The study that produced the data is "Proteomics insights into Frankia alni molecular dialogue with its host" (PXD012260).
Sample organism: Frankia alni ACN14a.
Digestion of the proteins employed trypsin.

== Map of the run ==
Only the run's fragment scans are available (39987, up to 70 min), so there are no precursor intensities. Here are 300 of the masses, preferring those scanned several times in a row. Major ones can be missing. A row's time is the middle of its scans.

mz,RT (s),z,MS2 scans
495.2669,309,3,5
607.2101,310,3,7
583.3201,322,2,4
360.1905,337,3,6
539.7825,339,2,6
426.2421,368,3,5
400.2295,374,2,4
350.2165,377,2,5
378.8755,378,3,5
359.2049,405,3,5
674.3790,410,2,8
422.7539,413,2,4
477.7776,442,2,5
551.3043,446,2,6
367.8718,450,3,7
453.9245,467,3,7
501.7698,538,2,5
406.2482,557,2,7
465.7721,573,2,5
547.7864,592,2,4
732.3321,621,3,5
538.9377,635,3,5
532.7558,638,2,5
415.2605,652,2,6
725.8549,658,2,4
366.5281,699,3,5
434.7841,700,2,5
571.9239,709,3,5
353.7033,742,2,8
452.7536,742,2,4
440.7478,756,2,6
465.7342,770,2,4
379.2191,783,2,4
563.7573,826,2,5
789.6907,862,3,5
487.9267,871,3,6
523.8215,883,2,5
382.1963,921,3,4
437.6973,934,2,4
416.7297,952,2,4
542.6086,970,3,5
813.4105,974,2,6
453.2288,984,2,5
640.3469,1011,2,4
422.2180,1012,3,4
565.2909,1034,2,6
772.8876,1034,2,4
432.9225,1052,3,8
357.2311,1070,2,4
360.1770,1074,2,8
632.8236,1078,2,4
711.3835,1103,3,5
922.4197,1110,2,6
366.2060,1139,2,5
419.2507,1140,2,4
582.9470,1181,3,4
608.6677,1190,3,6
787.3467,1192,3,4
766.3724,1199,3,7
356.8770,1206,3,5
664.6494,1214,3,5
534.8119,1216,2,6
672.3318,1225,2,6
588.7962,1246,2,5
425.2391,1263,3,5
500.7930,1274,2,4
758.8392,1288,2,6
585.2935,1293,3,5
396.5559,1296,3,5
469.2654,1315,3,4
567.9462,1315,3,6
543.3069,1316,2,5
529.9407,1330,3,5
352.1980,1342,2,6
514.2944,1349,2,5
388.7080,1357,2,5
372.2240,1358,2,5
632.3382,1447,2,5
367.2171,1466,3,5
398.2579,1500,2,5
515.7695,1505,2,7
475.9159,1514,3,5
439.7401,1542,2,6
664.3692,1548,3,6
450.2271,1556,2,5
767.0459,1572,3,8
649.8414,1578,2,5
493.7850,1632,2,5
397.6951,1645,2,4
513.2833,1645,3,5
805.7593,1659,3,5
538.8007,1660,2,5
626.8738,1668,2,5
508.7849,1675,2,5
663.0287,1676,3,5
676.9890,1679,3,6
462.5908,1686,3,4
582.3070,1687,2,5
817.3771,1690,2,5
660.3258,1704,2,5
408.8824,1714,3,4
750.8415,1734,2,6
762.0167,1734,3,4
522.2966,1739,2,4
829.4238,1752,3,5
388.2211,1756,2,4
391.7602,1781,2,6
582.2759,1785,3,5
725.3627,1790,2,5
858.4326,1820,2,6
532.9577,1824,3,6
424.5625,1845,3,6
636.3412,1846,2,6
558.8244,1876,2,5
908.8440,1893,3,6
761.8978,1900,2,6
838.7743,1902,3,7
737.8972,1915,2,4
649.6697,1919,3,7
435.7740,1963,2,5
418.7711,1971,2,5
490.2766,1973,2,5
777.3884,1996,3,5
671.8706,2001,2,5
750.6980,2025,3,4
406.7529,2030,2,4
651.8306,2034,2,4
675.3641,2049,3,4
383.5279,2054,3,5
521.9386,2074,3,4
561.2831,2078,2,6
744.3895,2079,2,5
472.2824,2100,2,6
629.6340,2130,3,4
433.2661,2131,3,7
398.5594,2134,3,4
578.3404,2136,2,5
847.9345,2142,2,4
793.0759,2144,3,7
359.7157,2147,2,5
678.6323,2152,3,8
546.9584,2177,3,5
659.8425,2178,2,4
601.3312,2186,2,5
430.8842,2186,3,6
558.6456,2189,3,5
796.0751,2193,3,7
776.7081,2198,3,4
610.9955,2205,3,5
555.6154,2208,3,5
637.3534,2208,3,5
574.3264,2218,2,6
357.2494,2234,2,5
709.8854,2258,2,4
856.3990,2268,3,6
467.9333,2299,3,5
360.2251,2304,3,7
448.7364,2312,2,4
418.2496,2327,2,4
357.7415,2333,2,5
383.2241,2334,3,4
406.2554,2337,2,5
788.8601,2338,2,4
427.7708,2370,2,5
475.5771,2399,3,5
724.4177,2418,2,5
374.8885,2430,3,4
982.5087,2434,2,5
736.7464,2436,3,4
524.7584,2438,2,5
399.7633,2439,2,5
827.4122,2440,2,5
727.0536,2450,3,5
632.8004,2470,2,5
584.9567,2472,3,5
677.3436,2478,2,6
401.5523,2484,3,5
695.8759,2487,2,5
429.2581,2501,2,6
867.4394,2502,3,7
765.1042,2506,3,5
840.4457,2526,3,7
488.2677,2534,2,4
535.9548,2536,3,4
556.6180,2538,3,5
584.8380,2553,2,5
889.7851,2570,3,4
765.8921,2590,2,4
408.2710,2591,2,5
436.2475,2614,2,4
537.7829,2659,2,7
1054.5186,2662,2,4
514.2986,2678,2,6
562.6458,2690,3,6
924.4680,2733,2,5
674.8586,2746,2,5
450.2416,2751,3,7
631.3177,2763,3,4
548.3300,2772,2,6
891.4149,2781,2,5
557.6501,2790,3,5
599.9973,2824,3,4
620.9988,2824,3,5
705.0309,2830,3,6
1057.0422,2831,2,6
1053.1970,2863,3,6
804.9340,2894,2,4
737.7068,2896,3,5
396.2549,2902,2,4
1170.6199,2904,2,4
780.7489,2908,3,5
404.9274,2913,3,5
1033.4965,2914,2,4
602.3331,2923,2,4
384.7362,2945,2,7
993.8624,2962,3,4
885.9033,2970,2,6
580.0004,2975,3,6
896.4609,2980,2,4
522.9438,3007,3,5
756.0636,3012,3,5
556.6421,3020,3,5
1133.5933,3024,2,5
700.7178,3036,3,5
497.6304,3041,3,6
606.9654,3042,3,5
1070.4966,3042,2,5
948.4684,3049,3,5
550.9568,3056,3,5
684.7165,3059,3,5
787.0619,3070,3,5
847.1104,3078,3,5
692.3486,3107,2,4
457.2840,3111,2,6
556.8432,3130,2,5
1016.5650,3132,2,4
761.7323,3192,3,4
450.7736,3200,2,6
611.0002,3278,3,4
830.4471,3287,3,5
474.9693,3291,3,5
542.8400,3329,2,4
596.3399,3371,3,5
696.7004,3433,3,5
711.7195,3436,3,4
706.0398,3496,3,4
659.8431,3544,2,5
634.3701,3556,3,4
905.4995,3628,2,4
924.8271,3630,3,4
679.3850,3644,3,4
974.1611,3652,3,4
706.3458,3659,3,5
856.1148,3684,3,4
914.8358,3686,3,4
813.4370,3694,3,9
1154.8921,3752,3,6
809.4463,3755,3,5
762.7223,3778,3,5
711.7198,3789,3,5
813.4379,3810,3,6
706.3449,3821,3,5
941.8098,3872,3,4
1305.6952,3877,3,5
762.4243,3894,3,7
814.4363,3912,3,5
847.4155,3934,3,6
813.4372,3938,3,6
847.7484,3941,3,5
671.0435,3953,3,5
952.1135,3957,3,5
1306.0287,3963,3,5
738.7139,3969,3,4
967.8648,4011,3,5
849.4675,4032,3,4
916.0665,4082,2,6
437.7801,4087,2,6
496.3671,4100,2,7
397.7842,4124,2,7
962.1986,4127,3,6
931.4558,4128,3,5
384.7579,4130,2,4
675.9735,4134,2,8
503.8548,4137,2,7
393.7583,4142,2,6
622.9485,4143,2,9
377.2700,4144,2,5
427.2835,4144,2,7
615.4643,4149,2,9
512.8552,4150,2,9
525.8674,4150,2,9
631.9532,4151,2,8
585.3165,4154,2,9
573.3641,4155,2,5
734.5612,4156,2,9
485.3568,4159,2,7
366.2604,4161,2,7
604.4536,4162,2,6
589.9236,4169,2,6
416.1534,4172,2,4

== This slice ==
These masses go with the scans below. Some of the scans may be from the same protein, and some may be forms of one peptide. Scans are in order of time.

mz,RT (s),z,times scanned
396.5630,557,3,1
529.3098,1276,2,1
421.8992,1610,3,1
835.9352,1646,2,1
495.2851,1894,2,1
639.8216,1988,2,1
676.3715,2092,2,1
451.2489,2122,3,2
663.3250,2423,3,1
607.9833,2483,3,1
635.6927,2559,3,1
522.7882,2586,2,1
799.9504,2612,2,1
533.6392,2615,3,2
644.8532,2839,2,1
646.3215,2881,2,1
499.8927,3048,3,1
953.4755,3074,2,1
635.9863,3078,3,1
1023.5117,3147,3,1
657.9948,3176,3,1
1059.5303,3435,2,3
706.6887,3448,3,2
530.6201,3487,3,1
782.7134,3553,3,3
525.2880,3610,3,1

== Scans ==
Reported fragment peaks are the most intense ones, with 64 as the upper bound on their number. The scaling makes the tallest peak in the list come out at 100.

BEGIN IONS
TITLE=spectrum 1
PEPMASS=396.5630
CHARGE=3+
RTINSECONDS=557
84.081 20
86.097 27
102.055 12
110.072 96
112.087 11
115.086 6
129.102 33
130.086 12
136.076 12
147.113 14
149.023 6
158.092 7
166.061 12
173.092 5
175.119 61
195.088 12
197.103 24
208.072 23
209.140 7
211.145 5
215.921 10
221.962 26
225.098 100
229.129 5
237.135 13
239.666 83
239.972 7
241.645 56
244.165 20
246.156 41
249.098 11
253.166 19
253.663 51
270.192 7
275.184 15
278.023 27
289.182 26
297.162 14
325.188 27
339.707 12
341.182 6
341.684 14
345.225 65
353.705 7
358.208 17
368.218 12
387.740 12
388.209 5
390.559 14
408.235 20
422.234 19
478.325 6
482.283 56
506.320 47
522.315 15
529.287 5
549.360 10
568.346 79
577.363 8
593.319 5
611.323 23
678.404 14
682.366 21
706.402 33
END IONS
Peak identities: y1 = 175.12, y2 = 246.16, y3 = 345.23, y4 = 482.28, y4^2+ = 241.65, y5 = 611.32, y6 = 682.37, y6^2+ = 341.68, b2 = 270.19, b4 = 506.32, b4^2+ = 253.66, b5 = 577.36, b5^2+ = 289.18, b6 = 706.40, b6^2+ = 353.71, b7^2+ = 422.23, y1-NH3 = 158.09, y2-NH3 = 229.13, y5-H2O = 593.32, y5-H2O^2+ = 297.16, y9-NH3^2+ = 529.29, b2-NH3 = 253.17, a4 = 478.33, a5 = 549.36, a6 = 678.40, parent-H2O^3+ = 390.56, int VH-CO = 209.14, int VH = 237.14, imm L/I = 86.10, imm E = 102.06, imm H = 110.07, imm R-NH3 = 112.09
Shortlist:
  LRVHAEHVAR - 99%

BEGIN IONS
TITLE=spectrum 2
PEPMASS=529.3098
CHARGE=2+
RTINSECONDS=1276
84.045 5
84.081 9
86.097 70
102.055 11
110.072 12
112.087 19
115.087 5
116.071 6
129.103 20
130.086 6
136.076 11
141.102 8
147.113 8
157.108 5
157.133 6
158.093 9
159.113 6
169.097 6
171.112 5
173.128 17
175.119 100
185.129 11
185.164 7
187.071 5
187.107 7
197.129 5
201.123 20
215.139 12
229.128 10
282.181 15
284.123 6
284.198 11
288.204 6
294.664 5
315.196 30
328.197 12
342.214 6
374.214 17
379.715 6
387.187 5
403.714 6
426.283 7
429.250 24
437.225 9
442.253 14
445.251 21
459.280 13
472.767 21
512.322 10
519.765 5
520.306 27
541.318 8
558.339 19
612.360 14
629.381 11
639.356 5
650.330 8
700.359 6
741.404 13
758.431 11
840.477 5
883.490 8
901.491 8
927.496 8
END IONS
Peak identities: y1 = 175.12, y4 = 459.28, y5 = 558.34, y6 = 629.38, y6^2+ = 315.20, y7 = 758.43, y7^2+ = 379.72, y8^2+ = 429.25, y9^2+ = 472.77, b2 = 201.12, b9 = 883.49, b9^2+ = 442.25, y1-H2O = 157.11, y1-NH3 = 158.09, y5-NH3 = 541.32, y6-NH3 = 612.36, y7-NH3 = 741.40, y8-NH3 = 840.48, y9-NH3 = 927.50, b3-H2O = 282.18, a2 = 173.13, parent-H2O^2+ = 520.31, int SV-CO = 159.11, int SV-H2O = 169.10, int AV = 171.11, int SV = 187.11, int SVEA = 387.19, imm E-H2O = 84.05, imm L/I = 86.10, imm E = 102.06, imm R-NH3 = 112.09
Shortlist:
  LSVEAVGARR - 99%
Likely co-fragmented peptide: RVAVC(cam)GGSGGELAGAAR/3 at m/z 529.94, with y4 = 374.21, b4 = 426.28, y5 = 445.25, b7 = 700.36

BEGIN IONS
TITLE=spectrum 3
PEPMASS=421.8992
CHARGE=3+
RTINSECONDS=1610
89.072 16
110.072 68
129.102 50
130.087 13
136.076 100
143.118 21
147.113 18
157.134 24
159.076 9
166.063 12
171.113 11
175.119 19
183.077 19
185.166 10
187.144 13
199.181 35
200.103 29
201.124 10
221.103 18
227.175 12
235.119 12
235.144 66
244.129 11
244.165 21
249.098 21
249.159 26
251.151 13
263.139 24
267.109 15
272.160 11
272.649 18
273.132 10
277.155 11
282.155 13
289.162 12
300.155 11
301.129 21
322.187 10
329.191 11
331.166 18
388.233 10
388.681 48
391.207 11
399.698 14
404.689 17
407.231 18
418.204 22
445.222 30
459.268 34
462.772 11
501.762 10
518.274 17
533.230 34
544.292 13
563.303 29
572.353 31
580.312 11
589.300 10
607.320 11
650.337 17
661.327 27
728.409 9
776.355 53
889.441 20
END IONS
Peak identities: y1 = 147.11, y2 = 244.17, y3 = 407.23, y4 = 544.29, y4^2+ = 272.65, y5^2+ = 329.19, y6 = 728.41, b2 = 267.11, b6 = 607.32, y1-H2O = 129.10, y1-NH3 = 130.09, b2-H2O = 249.10, b5-H2O = 518.27, b9-H2O^2+ = 501.76, int AIH = 322.19, imm H = 110.07, imm Y = 136.08
Shortlist:
  EHGLVAIHYPK - 99%

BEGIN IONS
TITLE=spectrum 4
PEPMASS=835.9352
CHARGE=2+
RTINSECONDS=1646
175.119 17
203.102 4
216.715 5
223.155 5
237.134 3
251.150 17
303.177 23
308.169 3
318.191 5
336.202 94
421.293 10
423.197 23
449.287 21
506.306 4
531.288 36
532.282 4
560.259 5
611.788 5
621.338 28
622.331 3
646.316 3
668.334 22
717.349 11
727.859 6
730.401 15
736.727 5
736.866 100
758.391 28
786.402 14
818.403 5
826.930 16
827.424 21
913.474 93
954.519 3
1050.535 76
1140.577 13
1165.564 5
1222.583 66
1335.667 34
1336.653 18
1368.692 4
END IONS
Peak identities: y1 = 175.12, y3 = 303.18, y5 = 531.29, y6 = 646.32, y7 = 717.35, y9 = 913.47, y10 = 1050.54, y11 = 1165.56, y12 = 1222.58, y12^2+ = 611.79, y13 = 1335.67, y13^2+ = 668.33, y14^2+ = 736.87, y15^2+ = 786.40, b3 = 336.20, b4 = 449.29, b5 = 506.31, b6 = 621.34, b7 = 758.39, b9 = 954.52, b11 = 1140.58, b13 = 1368.69, y14-H2O^2+ = 727.86, b3-H2O = 318.19, a4 = 421.29, a7 = 730.40, parent-H2O^2+ = 826.93, parent-NH3^2+ = 827.42, int HL-CO = 223.16, int VH = 237.13, int HL = 251.15, int HLGD = 423.20
Shortlist:
  VVHLGDHPVADVEGAR - 99%

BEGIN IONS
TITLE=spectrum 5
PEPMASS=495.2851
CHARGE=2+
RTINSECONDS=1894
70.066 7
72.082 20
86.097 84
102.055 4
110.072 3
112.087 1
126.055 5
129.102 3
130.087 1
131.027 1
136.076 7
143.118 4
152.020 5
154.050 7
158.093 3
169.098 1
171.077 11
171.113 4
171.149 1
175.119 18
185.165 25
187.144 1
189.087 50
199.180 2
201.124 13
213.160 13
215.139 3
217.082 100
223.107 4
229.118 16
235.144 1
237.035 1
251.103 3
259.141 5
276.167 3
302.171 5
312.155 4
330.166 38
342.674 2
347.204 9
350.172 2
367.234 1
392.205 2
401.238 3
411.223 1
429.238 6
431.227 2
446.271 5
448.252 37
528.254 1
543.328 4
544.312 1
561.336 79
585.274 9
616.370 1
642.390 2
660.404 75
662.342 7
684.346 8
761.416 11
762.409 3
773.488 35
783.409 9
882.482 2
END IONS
Peak identities: y1 = 175.12, y2 = 276.17, y3 = 347.20, y4 = 448.25, y5 = 561.34, y6 = 660.40, y7 = 773.49, b2 = 217.08, b3 = 330.17, b4 = 429.24, y1-NH3 = 158.09, y2-NH3 = 259.14, y4-NH3 = 431.23, y5-H2O = 543.33, y5-NH3 = 544.31, y6-H2O = 642.39, b3-H2O = 312.16, b4-H2O = 411.22, a2 = 189.09, a3 = 302.17, a4 = 401.24, int IV-CO = 185.17, int LT-CO = 187.14, int IV = 213.16, int LT = 215.14, imm V = 72.08, imm L/I = 86.10, imm E = 102.06, imm R-NH3 = 112.09
Shortlist:
  SEIVLTATR - 99%

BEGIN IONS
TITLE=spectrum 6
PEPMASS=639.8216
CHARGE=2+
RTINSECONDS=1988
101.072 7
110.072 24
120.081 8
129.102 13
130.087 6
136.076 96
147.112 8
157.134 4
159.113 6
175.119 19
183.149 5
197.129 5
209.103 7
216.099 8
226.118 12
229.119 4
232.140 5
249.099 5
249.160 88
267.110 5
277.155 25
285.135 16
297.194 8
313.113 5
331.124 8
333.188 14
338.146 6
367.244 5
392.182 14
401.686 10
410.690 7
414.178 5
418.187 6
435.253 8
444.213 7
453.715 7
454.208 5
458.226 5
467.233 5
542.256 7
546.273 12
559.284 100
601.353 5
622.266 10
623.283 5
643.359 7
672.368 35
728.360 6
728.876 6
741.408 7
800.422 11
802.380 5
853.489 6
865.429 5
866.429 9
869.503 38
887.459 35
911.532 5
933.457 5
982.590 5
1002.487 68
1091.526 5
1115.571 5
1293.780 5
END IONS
Peak identities: y1 = 175.12, y2 = 232.14, y3 = 333.19, y5 = 559.28, y6 = 672.37, y7 = 800.42, y8 = 887.46, y9 = 1002.49, y10 = 1115.57, b2 = 277.16, b3 = 392.18, y5-NH3 = 542.26, a2 = 249.16, int SQ = 216.10, int LD = 229.12, int DSQ-H2O = 313.11, int DSQ = 331.12, imm Q = 101.07, imm Y = 136.08
Shortlist:
  YLDSQLPETGR - 99%
Likely co-fragmented peptide: FHEHAPTLLPIRPQMK/3 at m/z 639.02, with y1 = 147.11, b2 = 285.14, b3 = 414.18, y7 = 869.50, b8 = 933.46, y8 = 982.59

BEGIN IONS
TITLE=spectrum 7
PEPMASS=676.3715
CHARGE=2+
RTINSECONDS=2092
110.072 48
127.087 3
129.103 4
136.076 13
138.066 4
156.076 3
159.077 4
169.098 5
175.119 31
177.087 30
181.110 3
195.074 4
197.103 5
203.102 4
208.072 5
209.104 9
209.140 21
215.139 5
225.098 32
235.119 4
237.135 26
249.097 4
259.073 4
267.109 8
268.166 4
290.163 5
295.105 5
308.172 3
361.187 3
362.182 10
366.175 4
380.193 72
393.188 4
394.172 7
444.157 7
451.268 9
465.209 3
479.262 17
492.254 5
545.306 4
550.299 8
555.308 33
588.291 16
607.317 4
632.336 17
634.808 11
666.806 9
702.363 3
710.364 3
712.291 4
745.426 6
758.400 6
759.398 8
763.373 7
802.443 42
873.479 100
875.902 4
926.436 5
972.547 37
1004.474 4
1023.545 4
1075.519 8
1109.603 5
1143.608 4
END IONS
Peak identities: y1 = 175.12, y3 = 361.19, y5 = 545.31, y6 = 632.34, y7 = 745.43, y8 = 802.44, y9 = 873.48, y10 = 972.55, y11 = 1109.60, y11^2+ = 555.31, b3 = 380.19, b4 = 479.26, b5 = 550.30, b6 = 607.32, b3-H2O = 362.18, a2 = 215.14, a4 = 451.27, int SA = 159.08, int HV-CO = 209.14, int HV = 237.14, int EH-H2O = 249.10, int EH = 267.11, int HVA = 308.17, int EHV = 366.18, imm H = 110.07
Shortlist:
  LEHVAGISALADR - 99%
Likely co-fragmented peptide: SHPAVAEAYLGSTHAEEVSA/3 at m/z 675.99, with y2 = 177.09, b2 = 225.10, b4 = 393.19, b5 = 492.25, b8 = 763.37, b9 = 926.44

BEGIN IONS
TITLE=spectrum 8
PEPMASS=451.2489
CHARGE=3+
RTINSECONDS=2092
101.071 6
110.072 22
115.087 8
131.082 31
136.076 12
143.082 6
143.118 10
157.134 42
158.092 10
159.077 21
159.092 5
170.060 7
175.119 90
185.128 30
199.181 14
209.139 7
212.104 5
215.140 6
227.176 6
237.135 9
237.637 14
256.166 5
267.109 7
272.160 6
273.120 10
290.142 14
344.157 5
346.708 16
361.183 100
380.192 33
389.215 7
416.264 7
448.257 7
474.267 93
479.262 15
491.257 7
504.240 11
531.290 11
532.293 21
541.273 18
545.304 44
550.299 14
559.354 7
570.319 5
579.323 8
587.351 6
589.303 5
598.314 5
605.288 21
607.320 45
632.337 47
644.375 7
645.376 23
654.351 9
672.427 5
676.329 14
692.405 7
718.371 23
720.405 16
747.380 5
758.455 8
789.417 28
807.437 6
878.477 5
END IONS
Same neutral mass as scan 7, at another charge and at about the same time. The peaks in common include that scan's b3, b4, b5, b6, y1, y3, y5 and y6.
Peak identities: y1 = 175.12, y2 = 290.14, y3 = 361.18, y4 = 474.27, y4^2+ = 237.64, y5 = 545.30, y6 = 632.34, b3 = 380.19, b4 = 479.26, b5 = 550.30, b6 = 607.32, b7 = 720.41, b8 = 807.44, b9 = 878.48, y1-NH3 = 158.09, y2-NH3 = 273.12, y3-NH3 = 344.16, b5-H2O = 532.29, a2 = 215.14, a6 = 579.32, a7 = 692.41, int SA-CO = 131.08, int AL-CO = 157.13, int SA = 159.08, int AL = 185.13, int HV-CO = 209.14, int HV = 237.14, int ALA = 256.17, int EH = 267.11, int ISA = 272.16, imm H = 110.07
Shortlist:
  LEHVAGISALADR - 99%

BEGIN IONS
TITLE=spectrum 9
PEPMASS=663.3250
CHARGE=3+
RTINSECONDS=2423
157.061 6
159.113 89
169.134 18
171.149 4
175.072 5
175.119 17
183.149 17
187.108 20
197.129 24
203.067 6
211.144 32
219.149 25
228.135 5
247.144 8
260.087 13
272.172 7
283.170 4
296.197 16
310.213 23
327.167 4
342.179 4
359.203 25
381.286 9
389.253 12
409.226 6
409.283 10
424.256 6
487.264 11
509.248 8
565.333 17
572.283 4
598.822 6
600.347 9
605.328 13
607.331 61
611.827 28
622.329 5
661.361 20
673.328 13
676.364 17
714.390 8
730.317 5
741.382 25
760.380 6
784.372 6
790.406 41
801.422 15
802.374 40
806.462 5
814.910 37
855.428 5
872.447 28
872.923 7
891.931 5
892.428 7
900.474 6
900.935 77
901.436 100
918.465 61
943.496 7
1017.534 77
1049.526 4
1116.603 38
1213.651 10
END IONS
Peak identities: y1 = 175.12, y3 = 359.20, y4 = 487.26, y5 = 600.35, y6 = 714.39, y7 = 801.42, y9 = 943.50, b2 = 203.07, b3 = 260.09, y3-NH3 = 342.18, y8-NH3 = 855.43, a2 = 175.07
Shortlist:
  SDGLFQHM(ox)LAASNLQPSR - 90%
  SVGDFC(cam)VGVAAFPDRHPR with an M+1 precursor - 5%
Another sequence also explains some of the peaks.
Likely co-fragmented peptide: LPVVQNATDLTR/2 at m/z 663.87, with b2 = 211.14, b3 = 310.21, y3 = 389.25, b4 = 409.28, y5 = 605.33, y6 = 676.36, y7 = 790.41, y8 = 918.47, y9 = 1017.53, y10 = 1116.60, y11 = 1213.65

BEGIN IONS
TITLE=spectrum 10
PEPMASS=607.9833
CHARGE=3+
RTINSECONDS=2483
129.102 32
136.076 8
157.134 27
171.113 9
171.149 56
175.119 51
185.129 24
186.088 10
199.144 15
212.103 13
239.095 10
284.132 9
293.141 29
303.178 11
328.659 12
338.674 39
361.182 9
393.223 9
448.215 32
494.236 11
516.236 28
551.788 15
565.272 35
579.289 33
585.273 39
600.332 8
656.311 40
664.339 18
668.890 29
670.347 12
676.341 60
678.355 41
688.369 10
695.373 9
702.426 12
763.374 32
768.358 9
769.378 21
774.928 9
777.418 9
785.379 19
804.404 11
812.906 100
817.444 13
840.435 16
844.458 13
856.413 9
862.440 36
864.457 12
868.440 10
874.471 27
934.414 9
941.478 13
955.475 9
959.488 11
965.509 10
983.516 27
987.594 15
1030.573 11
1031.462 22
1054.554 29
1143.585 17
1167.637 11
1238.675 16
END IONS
Peak identities: y1 = 175.12, y3 = 393.22, y5 = 579.29, y6 = 676.34, y6^2+ = 338.67, y7 = 763.37, y8 = 862.44, y11 = 1143.59, b2 = 185.13, b6 = 565.27, b7 = 678.36, b10 = 959.49, b10-H2O = 941.48, a2 = 157.13
Shortlist:
  LADAGHLPPSVSPGEFAR with an M+1 precursor - 99%

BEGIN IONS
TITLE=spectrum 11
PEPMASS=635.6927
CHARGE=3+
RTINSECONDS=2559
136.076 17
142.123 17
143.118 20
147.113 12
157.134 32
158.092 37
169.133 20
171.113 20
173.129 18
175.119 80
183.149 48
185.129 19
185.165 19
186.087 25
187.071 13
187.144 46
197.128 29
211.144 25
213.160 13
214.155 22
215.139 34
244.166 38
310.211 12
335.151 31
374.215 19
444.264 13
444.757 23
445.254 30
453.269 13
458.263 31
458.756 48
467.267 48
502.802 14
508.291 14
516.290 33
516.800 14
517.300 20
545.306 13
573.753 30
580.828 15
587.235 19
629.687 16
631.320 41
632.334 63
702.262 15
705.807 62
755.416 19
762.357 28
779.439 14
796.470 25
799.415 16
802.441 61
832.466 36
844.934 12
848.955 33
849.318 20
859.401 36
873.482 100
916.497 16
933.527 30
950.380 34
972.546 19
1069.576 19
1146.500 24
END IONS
Relative to scan 7, this peptide measures about 553.33 Da heavier. The peaks in common include scan 7's y1, y5, y6, y8, y9 and y10. Moved by the same mass: scan 7's b3 to 933.53 (b8 here).
Peak identities: y1 = 175.12, y5 = 545.31, y6 = 632.33, y8 = 802.44, y9 = 873.48, y10 = 972.55, y16^2+ = 832.47, b7 = 796.47, b8 = 933.53, b8^2+ = 467.27, b9^2+ = 516.80, b11^2+ = 580.83, y1-NH3 = 158.09, b7-NH3 = 779.44, b8-NH3 = 916.50, b8-H2O^2+ = 458.26, b8-NH3^2+ = 458.76, b9-NH3^2+ = 508.29, a2 = 214.16, parent-H2O^3+ = 629.69
Shortlist:
  QLGVRLEHVAGISALADR - 99%
Likely co-fragmented peptide: NADADRLANEAMDAAAAGR/3 at m/z 634.96, with b2 = 186.09, y4 = 374.22, y5 = 445.25, y6 = 516.29, y7 = 631.32, y8 = 762.36

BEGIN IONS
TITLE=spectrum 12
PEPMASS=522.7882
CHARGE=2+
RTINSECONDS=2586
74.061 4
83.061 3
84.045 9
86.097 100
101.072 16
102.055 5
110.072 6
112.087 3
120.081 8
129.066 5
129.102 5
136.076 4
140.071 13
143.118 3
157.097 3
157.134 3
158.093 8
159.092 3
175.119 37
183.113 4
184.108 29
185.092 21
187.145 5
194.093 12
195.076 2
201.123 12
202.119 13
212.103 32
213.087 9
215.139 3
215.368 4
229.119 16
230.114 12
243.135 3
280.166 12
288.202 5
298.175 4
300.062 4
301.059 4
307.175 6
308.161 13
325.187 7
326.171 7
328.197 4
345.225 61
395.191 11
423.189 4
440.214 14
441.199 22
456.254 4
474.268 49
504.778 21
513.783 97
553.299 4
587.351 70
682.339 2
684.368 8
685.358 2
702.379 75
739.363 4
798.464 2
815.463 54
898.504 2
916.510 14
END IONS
Peak identities: y1 = 175.12, y2 = 288.20, y3 = 345.23, y4 = 474.27, y5 = 587.35, y6 = 702.38, y7 = 815.46, y8 = 916.51, b2 = 230.11, y1-NH3 = 158.09, y3-NH3 = 328.20, y4-H2O = 456.25, y6-H2O = 684.37, y6-NH3 = 685.36, y8-H2O = 898.50, b2-H2O = 212.10, b2-NH3 = 213.09, b3-H2O = 325.19, b3-NH3 = 326.17, b4-H2O = 440.21, b4-NH3 = 441.20, b5-H2O = 553.30, b6-H2O = 682.34, b7-H2O = 739.36, a1 = 101.07, a2 = 202.12, parent-H2O^2+ = 513.78, int TL-CO = 187.15, int LD-CO = 201.12, int TL = 215.14, int LD = 229.12, int LE = 243.14, imm T = 74.06, imm E-H2O = 84.05, imm L/I = 86.10, imm E = 102.06, imm R-NH3 = 112.09
Shortlist:
  QTLDLEGLR - 99%

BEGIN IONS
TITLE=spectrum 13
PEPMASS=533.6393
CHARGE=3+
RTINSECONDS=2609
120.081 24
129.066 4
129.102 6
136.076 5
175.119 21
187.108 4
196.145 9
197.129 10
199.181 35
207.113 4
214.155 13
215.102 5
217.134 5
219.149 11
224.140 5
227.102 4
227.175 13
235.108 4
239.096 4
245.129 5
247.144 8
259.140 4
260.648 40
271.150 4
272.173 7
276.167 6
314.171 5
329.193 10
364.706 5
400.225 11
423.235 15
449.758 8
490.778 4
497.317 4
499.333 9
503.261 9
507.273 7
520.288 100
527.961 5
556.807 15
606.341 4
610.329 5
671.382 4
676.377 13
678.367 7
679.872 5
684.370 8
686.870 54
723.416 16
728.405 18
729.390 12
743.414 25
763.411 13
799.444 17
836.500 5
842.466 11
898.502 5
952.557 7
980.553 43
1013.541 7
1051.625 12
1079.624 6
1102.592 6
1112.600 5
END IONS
Peak identities: y1 = 175.12, y2 = 276.17, y3 = 423.24, y4 = 520.29, y4^2+ = 260.65, y6 = 676.38, y7 = 763.41, y10 = 1102.59, y12^2+ = 686.87, y13^2+ = 743.41, b2 = 227.18, b4 = 497.32, b6 = 723.42, b7 = 836.50, b9 = 980.55, b9^2+ = 490.78, b10 = 1079.62, y2-NH3 = 259.14, y4-NH3 = 503.26, a2 = 199.18, a9 = 952.56, a10 = 1051.63, parent-NH3^3+ = 527.96, int VP = 197.13, int PF-CO = 217.13, int PE = 227.10, int PF = 245.13, int NR = 271.15, imm F = 120.08
Shortlist:
  LLNRPELSGVPFTR - 99%

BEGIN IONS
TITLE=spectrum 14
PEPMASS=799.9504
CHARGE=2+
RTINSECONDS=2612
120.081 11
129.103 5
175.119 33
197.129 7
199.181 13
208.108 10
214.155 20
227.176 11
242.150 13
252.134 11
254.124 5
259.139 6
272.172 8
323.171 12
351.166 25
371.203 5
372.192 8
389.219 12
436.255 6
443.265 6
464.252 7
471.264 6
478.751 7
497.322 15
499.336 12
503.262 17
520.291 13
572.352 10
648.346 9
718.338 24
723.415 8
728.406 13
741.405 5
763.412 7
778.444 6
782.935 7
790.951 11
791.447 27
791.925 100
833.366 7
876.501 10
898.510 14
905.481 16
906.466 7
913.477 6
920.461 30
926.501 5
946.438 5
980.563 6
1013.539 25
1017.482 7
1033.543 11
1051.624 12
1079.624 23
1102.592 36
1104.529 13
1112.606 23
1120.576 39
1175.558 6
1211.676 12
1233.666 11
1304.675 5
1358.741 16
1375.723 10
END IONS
Same neutral mass as scan 13, in a different charge state and at about the same time. The peaks in common include scan 13's b4, b6, b9, b10, y1, y4, y7 and y10.
Peak identities: y1 = 175.12, y4 = 520.29, y7 = 763.41, y8 = 876.50, y10 = 1102.59, b2 = 227.18, b4 = 497.32, b6 = 723.42, b9 = 980.56, b10 = 1079.62, y2-NH3 = 259.14, a2 = 199.18, a10 = 1051.62, parent-H2O^2+ = 790.95, parent-NH3^2+ = 791.45, imm F = 120.08
Shortlist:
  LLNRPELSGVPFTR - 90%

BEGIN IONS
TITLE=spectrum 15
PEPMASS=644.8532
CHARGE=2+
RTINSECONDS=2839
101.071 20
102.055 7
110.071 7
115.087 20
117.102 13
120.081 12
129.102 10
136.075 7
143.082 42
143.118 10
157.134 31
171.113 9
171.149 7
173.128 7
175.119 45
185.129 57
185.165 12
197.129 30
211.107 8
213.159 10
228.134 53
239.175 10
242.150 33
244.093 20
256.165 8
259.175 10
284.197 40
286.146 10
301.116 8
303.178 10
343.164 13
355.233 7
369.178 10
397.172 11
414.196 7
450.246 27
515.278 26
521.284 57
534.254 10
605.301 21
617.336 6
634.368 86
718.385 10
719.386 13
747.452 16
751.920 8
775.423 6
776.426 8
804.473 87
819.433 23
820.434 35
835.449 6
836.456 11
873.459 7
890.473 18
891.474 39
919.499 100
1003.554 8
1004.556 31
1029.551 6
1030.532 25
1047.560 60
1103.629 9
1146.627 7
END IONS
Peak identities: y1 = 175.12, y2 = 303.18, y3 = 450.25, y4 = 521.28, y5 = 634.37, y6 = 747.45, y7 = 804.47, y8 = 919.50, y9 = 1047.56, y10 = 1146.63, b2 = 143.08, b3 = 242.15, y5-NH3 = 617.34, y9-H2O = 1029.55, y9-NH3 = 1030.53, y9-H2O^2+ = 515.28, a2 = 115.09, int AV-CO = 143.12, int AV = 171.11, int VQ = 228.13, int QD = 244.09, int QDG = 301.12, int VQD = 343.16, int GILA = 355.23, int AVQD = 414.20, imm Q = 101.07, imm F = 120.08
Shortlist:
  AAVQDGILAFQR - 99%
Likely co-fragmented peptide: ALVLATLANGTSR/2 at m/z 643.88, with b2 = 185.13, b3 = 284.20, y6 = 605.30, y7 = 718.39, y8 = 819.43, y9 = 890.47, y10 = 1003.55

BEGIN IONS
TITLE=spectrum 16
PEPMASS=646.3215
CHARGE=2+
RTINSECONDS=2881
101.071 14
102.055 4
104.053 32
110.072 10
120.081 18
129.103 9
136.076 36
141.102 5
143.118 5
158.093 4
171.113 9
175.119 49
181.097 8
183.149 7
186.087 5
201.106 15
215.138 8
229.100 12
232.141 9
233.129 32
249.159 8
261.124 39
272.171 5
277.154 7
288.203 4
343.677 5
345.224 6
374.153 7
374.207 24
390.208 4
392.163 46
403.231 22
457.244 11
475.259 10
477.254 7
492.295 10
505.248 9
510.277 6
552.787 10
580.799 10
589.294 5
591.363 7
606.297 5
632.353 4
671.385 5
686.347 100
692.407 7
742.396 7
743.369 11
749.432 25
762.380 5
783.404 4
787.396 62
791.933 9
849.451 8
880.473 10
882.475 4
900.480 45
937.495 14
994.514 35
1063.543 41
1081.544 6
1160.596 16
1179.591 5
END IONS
Peak identities: y1 = 175.12, y3 = 403.23, y5 = 589.29, y6 = 686.35, y6^2+ = 343.68, y7 = 787.40, y8 = 900.48, y9 = 1063.54, y10 = 1160.60, y10^2+ = 580.80, b2 = 229.10, b3 = 392.16, b4 = 505.25, b5 = 606.30, y1-NH3 = 158.09, y8-H2O = 882.48, b3-H2O = 374.15, a2 = 201.11, a4 = 477.25, int LT = 215.14, int PY-CO = 233.13, int YL-CO = 249.16, int PY = 261.12, int YL = 277.15, int PYL = 374.21, int PYLT = 475.26, imm M = 104.05, imm Y = 136.08
Shortlist:
  MPYLTPADIDR - 99%

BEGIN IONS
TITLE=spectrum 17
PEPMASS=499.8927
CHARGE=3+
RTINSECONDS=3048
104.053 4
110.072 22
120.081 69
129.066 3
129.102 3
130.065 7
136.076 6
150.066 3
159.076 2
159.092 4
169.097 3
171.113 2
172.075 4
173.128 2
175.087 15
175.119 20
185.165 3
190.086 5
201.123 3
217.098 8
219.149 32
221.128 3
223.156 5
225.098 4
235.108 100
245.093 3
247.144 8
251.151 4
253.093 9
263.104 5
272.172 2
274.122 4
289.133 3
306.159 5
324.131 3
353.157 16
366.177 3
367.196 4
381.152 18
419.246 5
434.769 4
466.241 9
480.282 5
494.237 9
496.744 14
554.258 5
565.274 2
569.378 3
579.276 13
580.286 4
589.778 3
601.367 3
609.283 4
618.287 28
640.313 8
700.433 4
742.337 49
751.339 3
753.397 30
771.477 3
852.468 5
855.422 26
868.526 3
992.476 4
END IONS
Peak identities: y1 = 175.12, y2 = 306.16, y3 = 419.25, y4 = 579.28, y5 = 742.34, y6 = 855.42, y7 = 992.48, y7^2+ = 496.74, y8^2+ = 554.26, y9^2+ = 589.78, y10^2+ = 618.29, b2 = 263.10, y2-NH3 = 289.13, y10-H2O^2+ = 609.28, b2-H2O = 245.09, a2 = 235.11, int GA = 129.07, int HI-CO = 223.16, int DH-CO = 225.10, int HI = 251.15, int DH = 253.09, int C(cam)L = 274.12, int ADH = 324.13, int DHI = 366.18, int GADH = 381.15, imm M = 104.05, imm H = 110.07, imm F = 120.08, imm Y = 136.08
Shortlist:
  DFGADHIYC(cam)LMR - 99%
Likely co-fragmented peptide: FVLC(cam)LGYK/2 at m/z 500.27, with b2 = 247.14, y3 = 367.20, y4 = 480.28, y5 = 640.31, y6 = 753.40, y7 = 852.47

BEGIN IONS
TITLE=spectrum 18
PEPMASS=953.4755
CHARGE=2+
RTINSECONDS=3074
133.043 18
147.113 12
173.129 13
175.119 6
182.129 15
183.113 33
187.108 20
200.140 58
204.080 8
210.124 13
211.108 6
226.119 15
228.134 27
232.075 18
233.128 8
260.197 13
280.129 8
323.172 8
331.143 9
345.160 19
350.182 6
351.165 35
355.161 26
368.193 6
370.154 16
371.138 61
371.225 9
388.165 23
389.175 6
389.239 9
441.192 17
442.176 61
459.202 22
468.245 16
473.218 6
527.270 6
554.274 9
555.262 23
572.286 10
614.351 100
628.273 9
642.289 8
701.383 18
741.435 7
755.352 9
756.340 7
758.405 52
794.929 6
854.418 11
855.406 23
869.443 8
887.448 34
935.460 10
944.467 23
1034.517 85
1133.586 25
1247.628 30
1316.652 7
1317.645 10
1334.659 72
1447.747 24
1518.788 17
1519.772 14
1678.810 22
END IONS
Peak identities: y1 = 147.11, y2 = 260.20, y3 = 389.24, y5 = 614.35, y6 = 701.38, y7 = 758.41, y8 = 887.45, y9 = 1034.52, y10 = 1133.59, y11 = 1247.63, y12 = 1334.66, y13 = 1447.75, y14 = 1518.79, y15 = 1678.81, b2 = 228.13, b3 = 388.17, b4 = 459.20, b5 = 572.29, y8-H2O = 869.44, y12-H2O = 1316.65, y12-NH3 = 1317.65, b2-H2O = 210.12, b2-NH3 = 211.11, b3-H2O = 370.15, b3-NH3 = 371.14, b4-H2O = 441.19, b4-NH3 = 442.18, b5-H2O = 554.27, b5-NH3 = 555.26, b6-NH3 = 642.29, b7-H2O = 755.35, b7-NH3 = 756.34, b8-H2O = 854.42, b8-NH3 = 855.41, a2 = 200.14, parent-H2O^2+ = 944.47, int C(cam)A-CO = 204.08, int PQ = 226.12, int C(cam)A = 232.08, int VC(cam)A = 331.14, int C(cam)AL = 345.16, int PQE = 355.16, int PQEL = 468.25, imm C(cam) = 133.04
Shortlist:
  QVC(cam)ALSNVFEGSPQELK - 99%

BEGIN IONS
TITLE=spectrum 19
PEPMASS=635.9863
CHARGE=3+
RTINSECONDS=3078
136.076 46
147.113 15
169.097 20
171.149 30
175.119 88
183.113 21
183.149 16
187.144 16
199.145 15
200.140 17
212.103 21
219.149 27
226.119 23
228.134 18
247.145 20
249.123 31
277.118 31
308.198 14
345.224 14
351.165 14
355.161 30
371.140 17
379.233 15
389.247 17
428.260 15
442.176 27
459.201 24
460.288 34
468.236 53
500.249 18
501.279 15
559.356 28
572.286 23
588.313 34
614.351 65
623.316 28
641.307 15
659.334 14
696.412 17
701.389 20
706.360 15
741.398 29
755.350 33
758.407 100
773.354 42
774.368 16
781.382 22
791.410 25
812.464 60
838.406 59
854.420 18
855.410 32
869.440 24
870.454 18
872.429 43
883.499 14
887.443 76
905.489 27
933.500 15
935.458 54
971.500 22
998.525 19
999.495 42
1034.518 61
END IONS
The same neutral mass as scan 18, in a different charge state and at about the same time. Recurring here: scan 18's b4, b5, y1, y5, y6, y7, y8 and y9.
Peak identities: y1 = 147.11, y5 = 614.35, y6 = 701.39, y7 = 758.41, y8 = 887.44, y9 = 1034.52, b2 = 228.13, b4 = 459.20, b5 = 572.29, b7 = 773.35, b8 = 872.43, y8-H2O = 869.44, b3-NH3 = 371.14, b4-NH3 = 442.18, b6-H2O = 641.31, b7-H2O = 755.35, b8-H2O = 854.42, b8-NH3 = 855.41, a2 = 200.14, int PQE = 355.16
Shortlist:
  QVC(cam)ALSNVFEGSPQELK - 99%

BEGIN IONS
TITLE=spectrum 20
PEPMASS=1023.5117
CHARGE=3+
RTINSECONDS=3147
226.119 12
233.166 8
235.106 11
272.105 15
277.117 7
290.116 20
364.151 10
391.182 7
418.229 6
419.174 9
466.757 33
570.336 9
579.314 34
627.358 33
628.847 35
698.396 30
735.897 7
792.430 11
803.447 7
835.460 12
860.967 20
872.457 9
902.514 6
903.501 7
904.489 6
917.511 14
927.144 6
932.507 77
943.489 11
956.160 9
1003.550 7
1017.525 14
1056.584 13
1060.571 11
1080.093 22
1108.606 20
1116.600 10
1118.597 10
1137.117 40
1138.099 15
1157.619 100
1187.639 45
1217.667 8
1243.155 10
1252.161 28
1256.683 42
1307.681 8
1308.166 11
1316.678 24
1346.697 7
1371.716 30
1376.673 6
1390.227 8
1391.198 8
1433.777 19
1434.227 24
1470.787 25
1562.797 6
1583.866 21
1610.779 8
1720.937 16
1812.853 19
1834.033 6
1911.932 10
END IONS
Peak identities: y8 = 872.46, y9 = 943.49, y10 = 1056.58, y11 = 1187.64, a2 = 233.17
Shortlist:
  IFTSSDAGTSKSDGLFQHMLAASNLQPSR with an M+2 precursor - 60%

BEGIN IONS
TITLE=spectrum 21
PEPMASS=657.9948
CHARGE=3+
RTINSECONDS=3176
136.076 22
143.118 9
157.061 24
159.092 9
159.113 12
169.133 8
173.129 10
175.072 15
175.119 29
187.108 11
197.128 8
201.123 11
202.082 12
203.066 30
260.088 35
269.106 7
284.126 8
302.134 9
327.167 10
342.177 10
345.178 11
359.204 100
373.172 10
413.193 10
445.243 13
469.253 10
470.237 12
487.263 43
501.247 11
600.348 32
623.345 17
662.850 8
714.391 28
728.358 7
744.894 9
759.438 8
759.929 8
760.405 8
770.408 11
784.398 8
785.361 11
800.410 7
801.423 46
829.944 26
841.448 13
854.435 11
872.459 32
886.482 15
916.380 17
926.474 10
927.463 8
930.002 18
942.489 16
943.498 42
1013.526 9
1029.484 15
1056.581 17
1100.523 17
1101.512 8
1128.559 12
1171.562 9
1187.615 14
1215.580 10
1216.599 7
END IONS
Relative to scan 9, this peptide measures about 15.99 Da lighter. Recurring here: that scan's b3, y1, y3, y4, y5, y6, y7 and y9.
Peak identities: y1 = 175.12, y3 = 359.20, y4 = 487.26, y5 = 600.35, y6 = 714.39, y7 = 801.42, y8 = 872.46, y9 = 943.50, y10 = 1056.58, y11 = 1187.62, y12^2+ = 662.85, y14^2+ = 800.41, b2 = 203.07, b3 = 260.09, b4 = 373.17, b7 = 785.36, b9 = 1029.48, b10 = 1100.52, b11 = 1171.56, y3-NH3 = 342.18, y4-H2O = 469.25, y4-NH3 = 470.24, y7-NH3 = 784.40, y9-NH3 = 926.47, a2 = 175.07, a4 = 345.18, int SN = 202.08, int HM = 269.11, int FQH = 413.19
Shortlist:
  SDGLFQHMLAASNLQPSR - 99%

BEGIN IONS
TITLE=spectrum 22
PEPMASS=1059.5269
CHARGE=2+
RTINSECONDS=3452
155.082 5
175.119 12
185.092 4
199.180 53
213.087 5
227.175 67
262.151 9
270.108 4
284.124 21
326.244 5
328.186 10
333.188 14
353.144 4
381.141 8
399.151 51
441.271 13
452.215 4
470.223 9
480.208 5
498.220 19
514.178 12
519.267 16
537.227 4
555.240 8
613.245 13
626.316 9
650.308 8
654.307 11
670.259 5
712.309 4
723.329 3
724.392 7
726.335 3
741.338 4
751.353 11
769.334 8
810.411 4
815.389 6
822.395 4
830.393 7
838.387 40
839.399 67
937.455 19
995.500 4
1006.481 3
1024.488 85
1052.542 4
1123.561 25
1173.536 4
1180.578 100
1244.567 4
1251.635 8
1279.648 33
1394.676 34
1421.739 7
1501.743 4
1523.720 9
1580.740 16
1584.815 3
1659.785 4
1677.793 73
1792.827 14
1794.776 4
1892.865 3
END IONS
Peak identities: y1 = 175.12, y2 = 262.15, y3 = 333.19, y4 = 519.27, y5 = 650.31, y6 = 751.35, y7 = 838.39, y8 = 937.46, y9 = 1024.49, y10 = 1123.56, y11 = 1180.58, y12 = 1279.65, y13 = 1394.68, y14 = 1523.72, y15 = 1580.74, y16 = 1677.79, y17 = 1792.83, b2 = 227.18, b3 = 326.24, b4 = 441.27, b7 = 724.39, b10 = 995.50, y9-H2O = 1006.48, y16-H2O = 1659.79, y16-H2O^2+ = 830.39, a2 = 199.18, int PG = 155.08, int DP-CO = 185.09, int DP = 213.09, int DPG = 270.11, int PGE = 284.12, int LVD = 328.19, int DPGE = 399.15, int PGEDV = 498.22, int PGEDVG = 555.24
Shortlist:
  LLVDPGEDVGVSVSTMWASR - 99%

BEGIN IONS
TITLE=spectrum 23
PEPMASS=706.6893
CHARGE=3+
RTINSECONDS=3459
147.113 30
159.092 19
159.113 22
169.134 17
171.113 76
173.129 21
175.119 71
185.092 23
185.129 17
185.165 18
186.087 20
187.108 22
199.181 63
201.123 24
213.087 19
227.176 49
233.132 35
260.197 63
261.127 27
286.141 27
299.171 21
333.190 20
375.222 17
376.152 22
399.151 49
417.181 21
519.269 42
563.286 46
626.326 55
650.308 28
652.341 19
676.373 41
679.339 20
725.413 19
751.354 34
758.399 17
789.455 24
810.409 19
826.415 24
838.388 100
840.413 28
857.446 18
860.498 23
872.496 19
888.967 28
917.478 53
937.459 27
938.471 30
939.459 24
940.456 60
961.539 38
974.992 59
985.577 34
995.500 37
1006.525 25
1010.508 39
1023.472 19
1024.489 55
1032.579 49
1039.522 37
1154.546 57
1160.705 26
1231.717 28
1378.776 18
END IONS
The same neutral mass as scan 22, at another charge and at about the same time. Recurring here: that scan's y1, y3, y4, y5, y6, y7, y8 and y9.
Peak identities: y1 = 175.12, y3 = 333.19, y4 = 519.27, y5 = 650.31, y6 = 751.35, y7 = 838.39, y8 = 937.46, y9 = 1024.49, b2 = 227.18, b10 = 995.50, a2 = 199.18, int DPGE = 399.15, imm W = 159.09, y8 13C = 938.47
Shortlist:
  LLVDPGEDVGVSVSTMWASR - 99%

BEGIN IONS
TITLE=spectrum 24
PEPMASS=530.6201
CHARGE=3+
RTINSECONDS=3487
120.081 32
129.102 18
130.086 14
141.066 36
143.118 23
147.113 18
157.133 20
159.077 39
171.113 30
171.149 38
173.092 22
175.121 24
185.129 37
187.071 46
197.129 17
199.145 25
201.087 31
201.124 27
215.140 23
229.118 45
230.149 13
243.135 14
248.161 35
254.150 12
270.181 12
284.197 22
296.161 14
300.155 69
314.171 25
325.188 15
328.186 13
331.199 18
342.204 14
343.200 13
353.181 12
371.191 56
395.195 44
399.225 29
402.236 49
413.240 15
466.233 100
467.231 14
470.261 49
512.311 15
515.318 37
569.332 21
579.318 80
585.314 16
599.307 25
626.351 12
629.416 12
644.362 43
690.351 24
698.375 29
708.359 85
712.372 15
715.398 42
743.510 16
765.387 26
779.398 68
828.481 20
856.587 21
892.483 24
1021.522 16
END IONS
Peak identities: y1 = 147.11, y2 = 248.16, y3 = 395.20, y4 = 466.23, y5 = 579.32, y6 = 708.36, y7 = 779.40, y8 = 892.48, y9 = 1021.52, b2 = 187.07, b3 = 300.16, b4 = 371.19, b5 = 470.26, b6 = 569.33, b7 = 698.38, y1-H2O = 129.10, y1-NH3 = 130.09, y2-H2O = 230.15, y3-CH4SO = 331.20, y4-CH4SO = 402.24, y5-CH4SO = 515.32, y6-CH4SO = 644.36, y6-H2O = 690.35, y7-CH4SO = 715.40, y8-CH4SO = 828.48, b4-H2O = 353.18, a2 = 159.08, a4 = 343.20, int AV-CO = 143.12, int LA-CO = 157.13, int AV = 171.11, int VV-CO = 171.15, int AE-CO = 173.09, int LA = 185.13, int VV = 199.15, int AE = 201.09, int DL-CO = 201.12, int EL-CO = 215.14, int DL = 229.12, int EL = 243.14, int AVV = 270.18, int LAV = 284.20, int ELA-H2O = 296.16, int ELA = 314.17, int VVE = 328.19, int VEL = 342.20, int DLAV = 399.23, int VELA = 413.24
Shortlist:
  ADLAVVELAELAM(ox)TK - 99%

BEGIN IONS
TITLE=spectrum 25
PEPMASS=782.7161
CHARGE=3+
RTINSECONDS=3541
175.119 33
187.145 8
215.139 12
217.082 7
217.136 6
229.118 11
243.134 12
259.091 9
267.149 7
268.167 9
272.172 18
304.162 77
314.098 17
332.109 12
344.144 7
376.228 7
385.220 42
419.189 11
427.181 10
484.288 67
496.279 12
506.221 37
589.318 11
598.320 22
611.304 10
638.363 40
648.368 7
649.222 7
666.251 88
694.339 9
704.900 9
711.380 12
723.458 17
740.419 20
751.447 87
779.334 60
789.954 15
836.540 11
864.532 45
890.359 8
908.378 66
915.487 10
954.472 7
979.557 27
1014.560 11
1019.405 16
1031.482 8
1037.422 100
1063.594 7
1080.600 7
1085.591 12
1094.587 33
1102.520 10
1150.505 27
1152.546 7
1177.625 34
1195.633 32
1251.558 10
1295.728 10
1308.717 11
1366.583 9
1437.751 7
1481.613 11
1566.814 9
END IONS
Peak identities: y1 = 175.12, y2 = 304.16, y3 = 419.19, y4 = 506.22, y5 = 666.25, y6 = 779.33, y7 = 908.38, y8 = 1037.42, y9 = 1150.51, y10 = 1251.56, y11 = 1366.58, y12 = 1481.61, b3 = 385.22, b4 = 484.29, b6 = 638.36, b7 = 751.45, b7^2+ = 376.23, b8 = 864.53, b9 = 979.56, b10 = 1094.59, b11 = 1195.63, b11^2+ = 598.32, b12 = 1308.72, b13 = 1437.75, b14 = 1566.81, y5-NH3 = 649.22, y8-H2O = 1019.41, b11-H2O = 1177.63, b11-H2O^2+ = 589.32, a8 = 836.54, int TL-CO = 187.15, int TL = 215.14, int DT = 217.08, int LD = 229.12, int LE = 243.13, int EE = 259.09, int PGL = 268.17, int DDT-H2O = 314.10, int DDT = 332.11, int LDD = 344.14, int PGLLD = 496.28, int PGLLDD = 611.30
Shortlist:
  RLDVPGLLDDTLEELC(cam)SDER with an M+1 precursor - 99%

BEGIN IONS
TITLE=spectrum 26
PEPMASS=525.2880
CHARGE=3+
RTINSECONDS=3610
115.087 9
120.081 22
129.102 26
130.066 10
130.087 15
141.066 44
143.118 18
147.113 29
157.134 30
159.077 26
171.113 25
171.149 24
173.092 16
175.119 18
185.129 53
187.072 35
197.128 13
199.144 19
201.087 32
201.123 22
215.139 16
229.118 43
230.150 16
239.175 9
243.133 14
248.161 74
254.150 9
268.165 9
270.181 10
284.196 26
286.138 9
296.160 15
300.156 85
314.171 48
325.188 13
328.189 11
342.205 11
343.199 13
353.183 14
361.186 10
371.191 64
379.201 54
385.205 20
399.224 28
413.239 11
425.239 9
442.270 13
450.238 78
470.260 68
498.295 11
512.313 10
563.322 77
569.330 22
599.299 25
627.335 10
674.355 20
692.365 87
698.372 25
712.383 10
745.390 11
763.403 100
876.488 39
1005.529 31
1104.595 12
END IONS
Relative to scan 24, this peptide measures about 16.00 Da lighter. Shared peaks include scan 24's b2, b3, b4, b5, b6, b7, y1 and y2. Moved by the same mass: that scan's y3 to 379.20, y4 to 450.24, y5 to 563.32, y6 to 692.37, y7 to 763.40.
Peak identities: y1 = 147.11, y2 = 248.16, y3 = 379.20, y4 = 450.24, y5 = 563.32, y6 = 692.37, y7 = 763.40, y8 = 876.49, y9 = 1005.53, y10 = 1104.60, b2 = 187.07, b3 = 300.16, b4 = 371.19, b5 = 470.26, b6 = 569.33, b7 = 698.37, y1-H2O = 129.10, y1-NH3 = 130.09, y2-H2O = 230.15, y3-H2O = 361.19, y6-H2O = 674.36, y7-H2O = 745.39, b4-H2O = 353.18, a2 = 159.08, a4 = 343.20, a5 = 442.27, int AV-CO = 143.12, int LA-CO = 157.13, int AV = 171.11, int VV-CO = 171.15, int AE-CO = 173.09, int LA = 185.13, int VV = 199.14, int AE = 201.09, int DL-CO = 201.12, int EL-CO = 215.14, int DL = 229.12, int EL = 243.13, int AVV = 270.18, int LAV = 284.20, int ELA-H2O = 296.16, int ELA = 314.17, int VVE = 328.19, int VEL = 342.21, int DLAV = 399.22, int VELA = 413.24
Shortlist:
  ADLAVVELAELAMTK - 99%

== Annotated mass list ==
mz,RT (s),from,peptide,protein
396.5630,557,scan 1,LRVHAEHVAR,Uncharacterized protein (Q0RRB9)
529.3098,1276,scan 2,LSVEAVGARR,Uncharacterized protein (Q0RRB9)
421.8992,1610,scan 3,EHGLVAIHYPK,Uncharacterized protein (Q0RRB9)
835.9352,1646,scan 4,VVHLGDHPVADVEGAR,Uncharacterized protein (Q0RRB9)
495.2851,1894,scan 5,SEIVLTATR,Uncharacterized protein (Q0RRB9)
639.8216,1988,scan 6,YLDSQLPETGR,Uncharacterized protein (Q0RRB9)
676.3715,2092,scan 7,LEHVAGISALADR,Uncharacterized protein (Q0RRB9)
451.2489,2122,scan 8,LEHVAGISALADR,Uncharacterized protein (Q0RRB9)
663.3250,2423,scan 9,SDGLFQHM(ox)LAASNLQPSR,Uncharacterized protein (Q0RRB9)
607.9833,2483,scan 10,LADAGHLPPSVSPGEFAR with an M+1 precursor,Uncharacterized protein (Q0RRB9)
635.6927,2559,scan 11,QLGVRLEHVAGISALADR,Uncharacterized protein (Q0RRB9)
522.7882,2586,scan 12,QTLDLEGLR,Uncharacterized protein (Q0RRB9)
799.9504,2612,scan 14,LLNRPELSGVPFTR,Uncharacterized protein (Q0RRB9)
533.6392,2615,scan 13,LLNRPELSGVPFTR,Uncharacterized protein (Q0RRB9)
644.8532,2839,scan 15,AAVQDGILAFQR,Uncharacterized protein (Q0RRB9)
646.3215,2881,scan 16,MPYLTPADIDR,Uncharacterized protein (Q0RRB9)
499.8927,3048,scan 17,DFGADHIYC(cam)LMR,Uncharacterized protein (Q0RRB9)
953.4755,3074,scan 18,QVC(cam)ALSNVFEGSPQELK,Uncharacterized protein (Q0RRB9)
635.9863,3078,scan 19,QVC(cam)ALSNVFEGSPQELK,Uncharacterized protein (Q0RRB9)
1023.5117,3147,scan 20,IFTSSDAGTSKSDGLFQHMLAASNLQPSR with an M+2 precursor (uncertain),"Uncharacterized protein (Q0RRB9), if the peptide is right"
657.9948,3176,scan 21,SDGLFQHMLAASNLQPSR,Uncharacterized protein (Q0RRB9)
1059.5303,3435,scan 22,LLVDPGEDVGVSVSTMWASR,Uncharacterized protein (Q0RRB9)
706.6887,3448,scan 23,LLVDPGEDVGVSVSTMWASR,Uncharacterized protein (Q0RRB9)
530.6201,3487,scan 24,ADLAVVELAELAM(ox)TK,Uncharacterized protein (Q0RRB9)
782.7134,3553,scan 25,RLDVPGLLDDTLEELC(cam)SDER with an M+1 precursor,Uncharacterized protein (Q0RRB9)
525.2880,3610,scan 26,ADLAVVELAELAMTK,Uncharacterized protein (Q0RRB9)

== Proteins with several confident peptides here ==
- Scans 1, 2, 3, 4, 5, 6, 7, 8, 9, 10, 11, 12, 13, 14, 15, 16, 17, 18, 19, 21, 22, 23, 24, 25 and 26: 19 peptides of Uncharacterized protein (FRAAL1240, Q0RRB9). These scans cover residues 49-76, 124-138, 159-172, 184-228, 235-243, 309-320, 328-364, 381-418, 421-429, 437-447, 557-568, 637-647 and 725-734 of its 862 residues. Scan 20 may belong here too.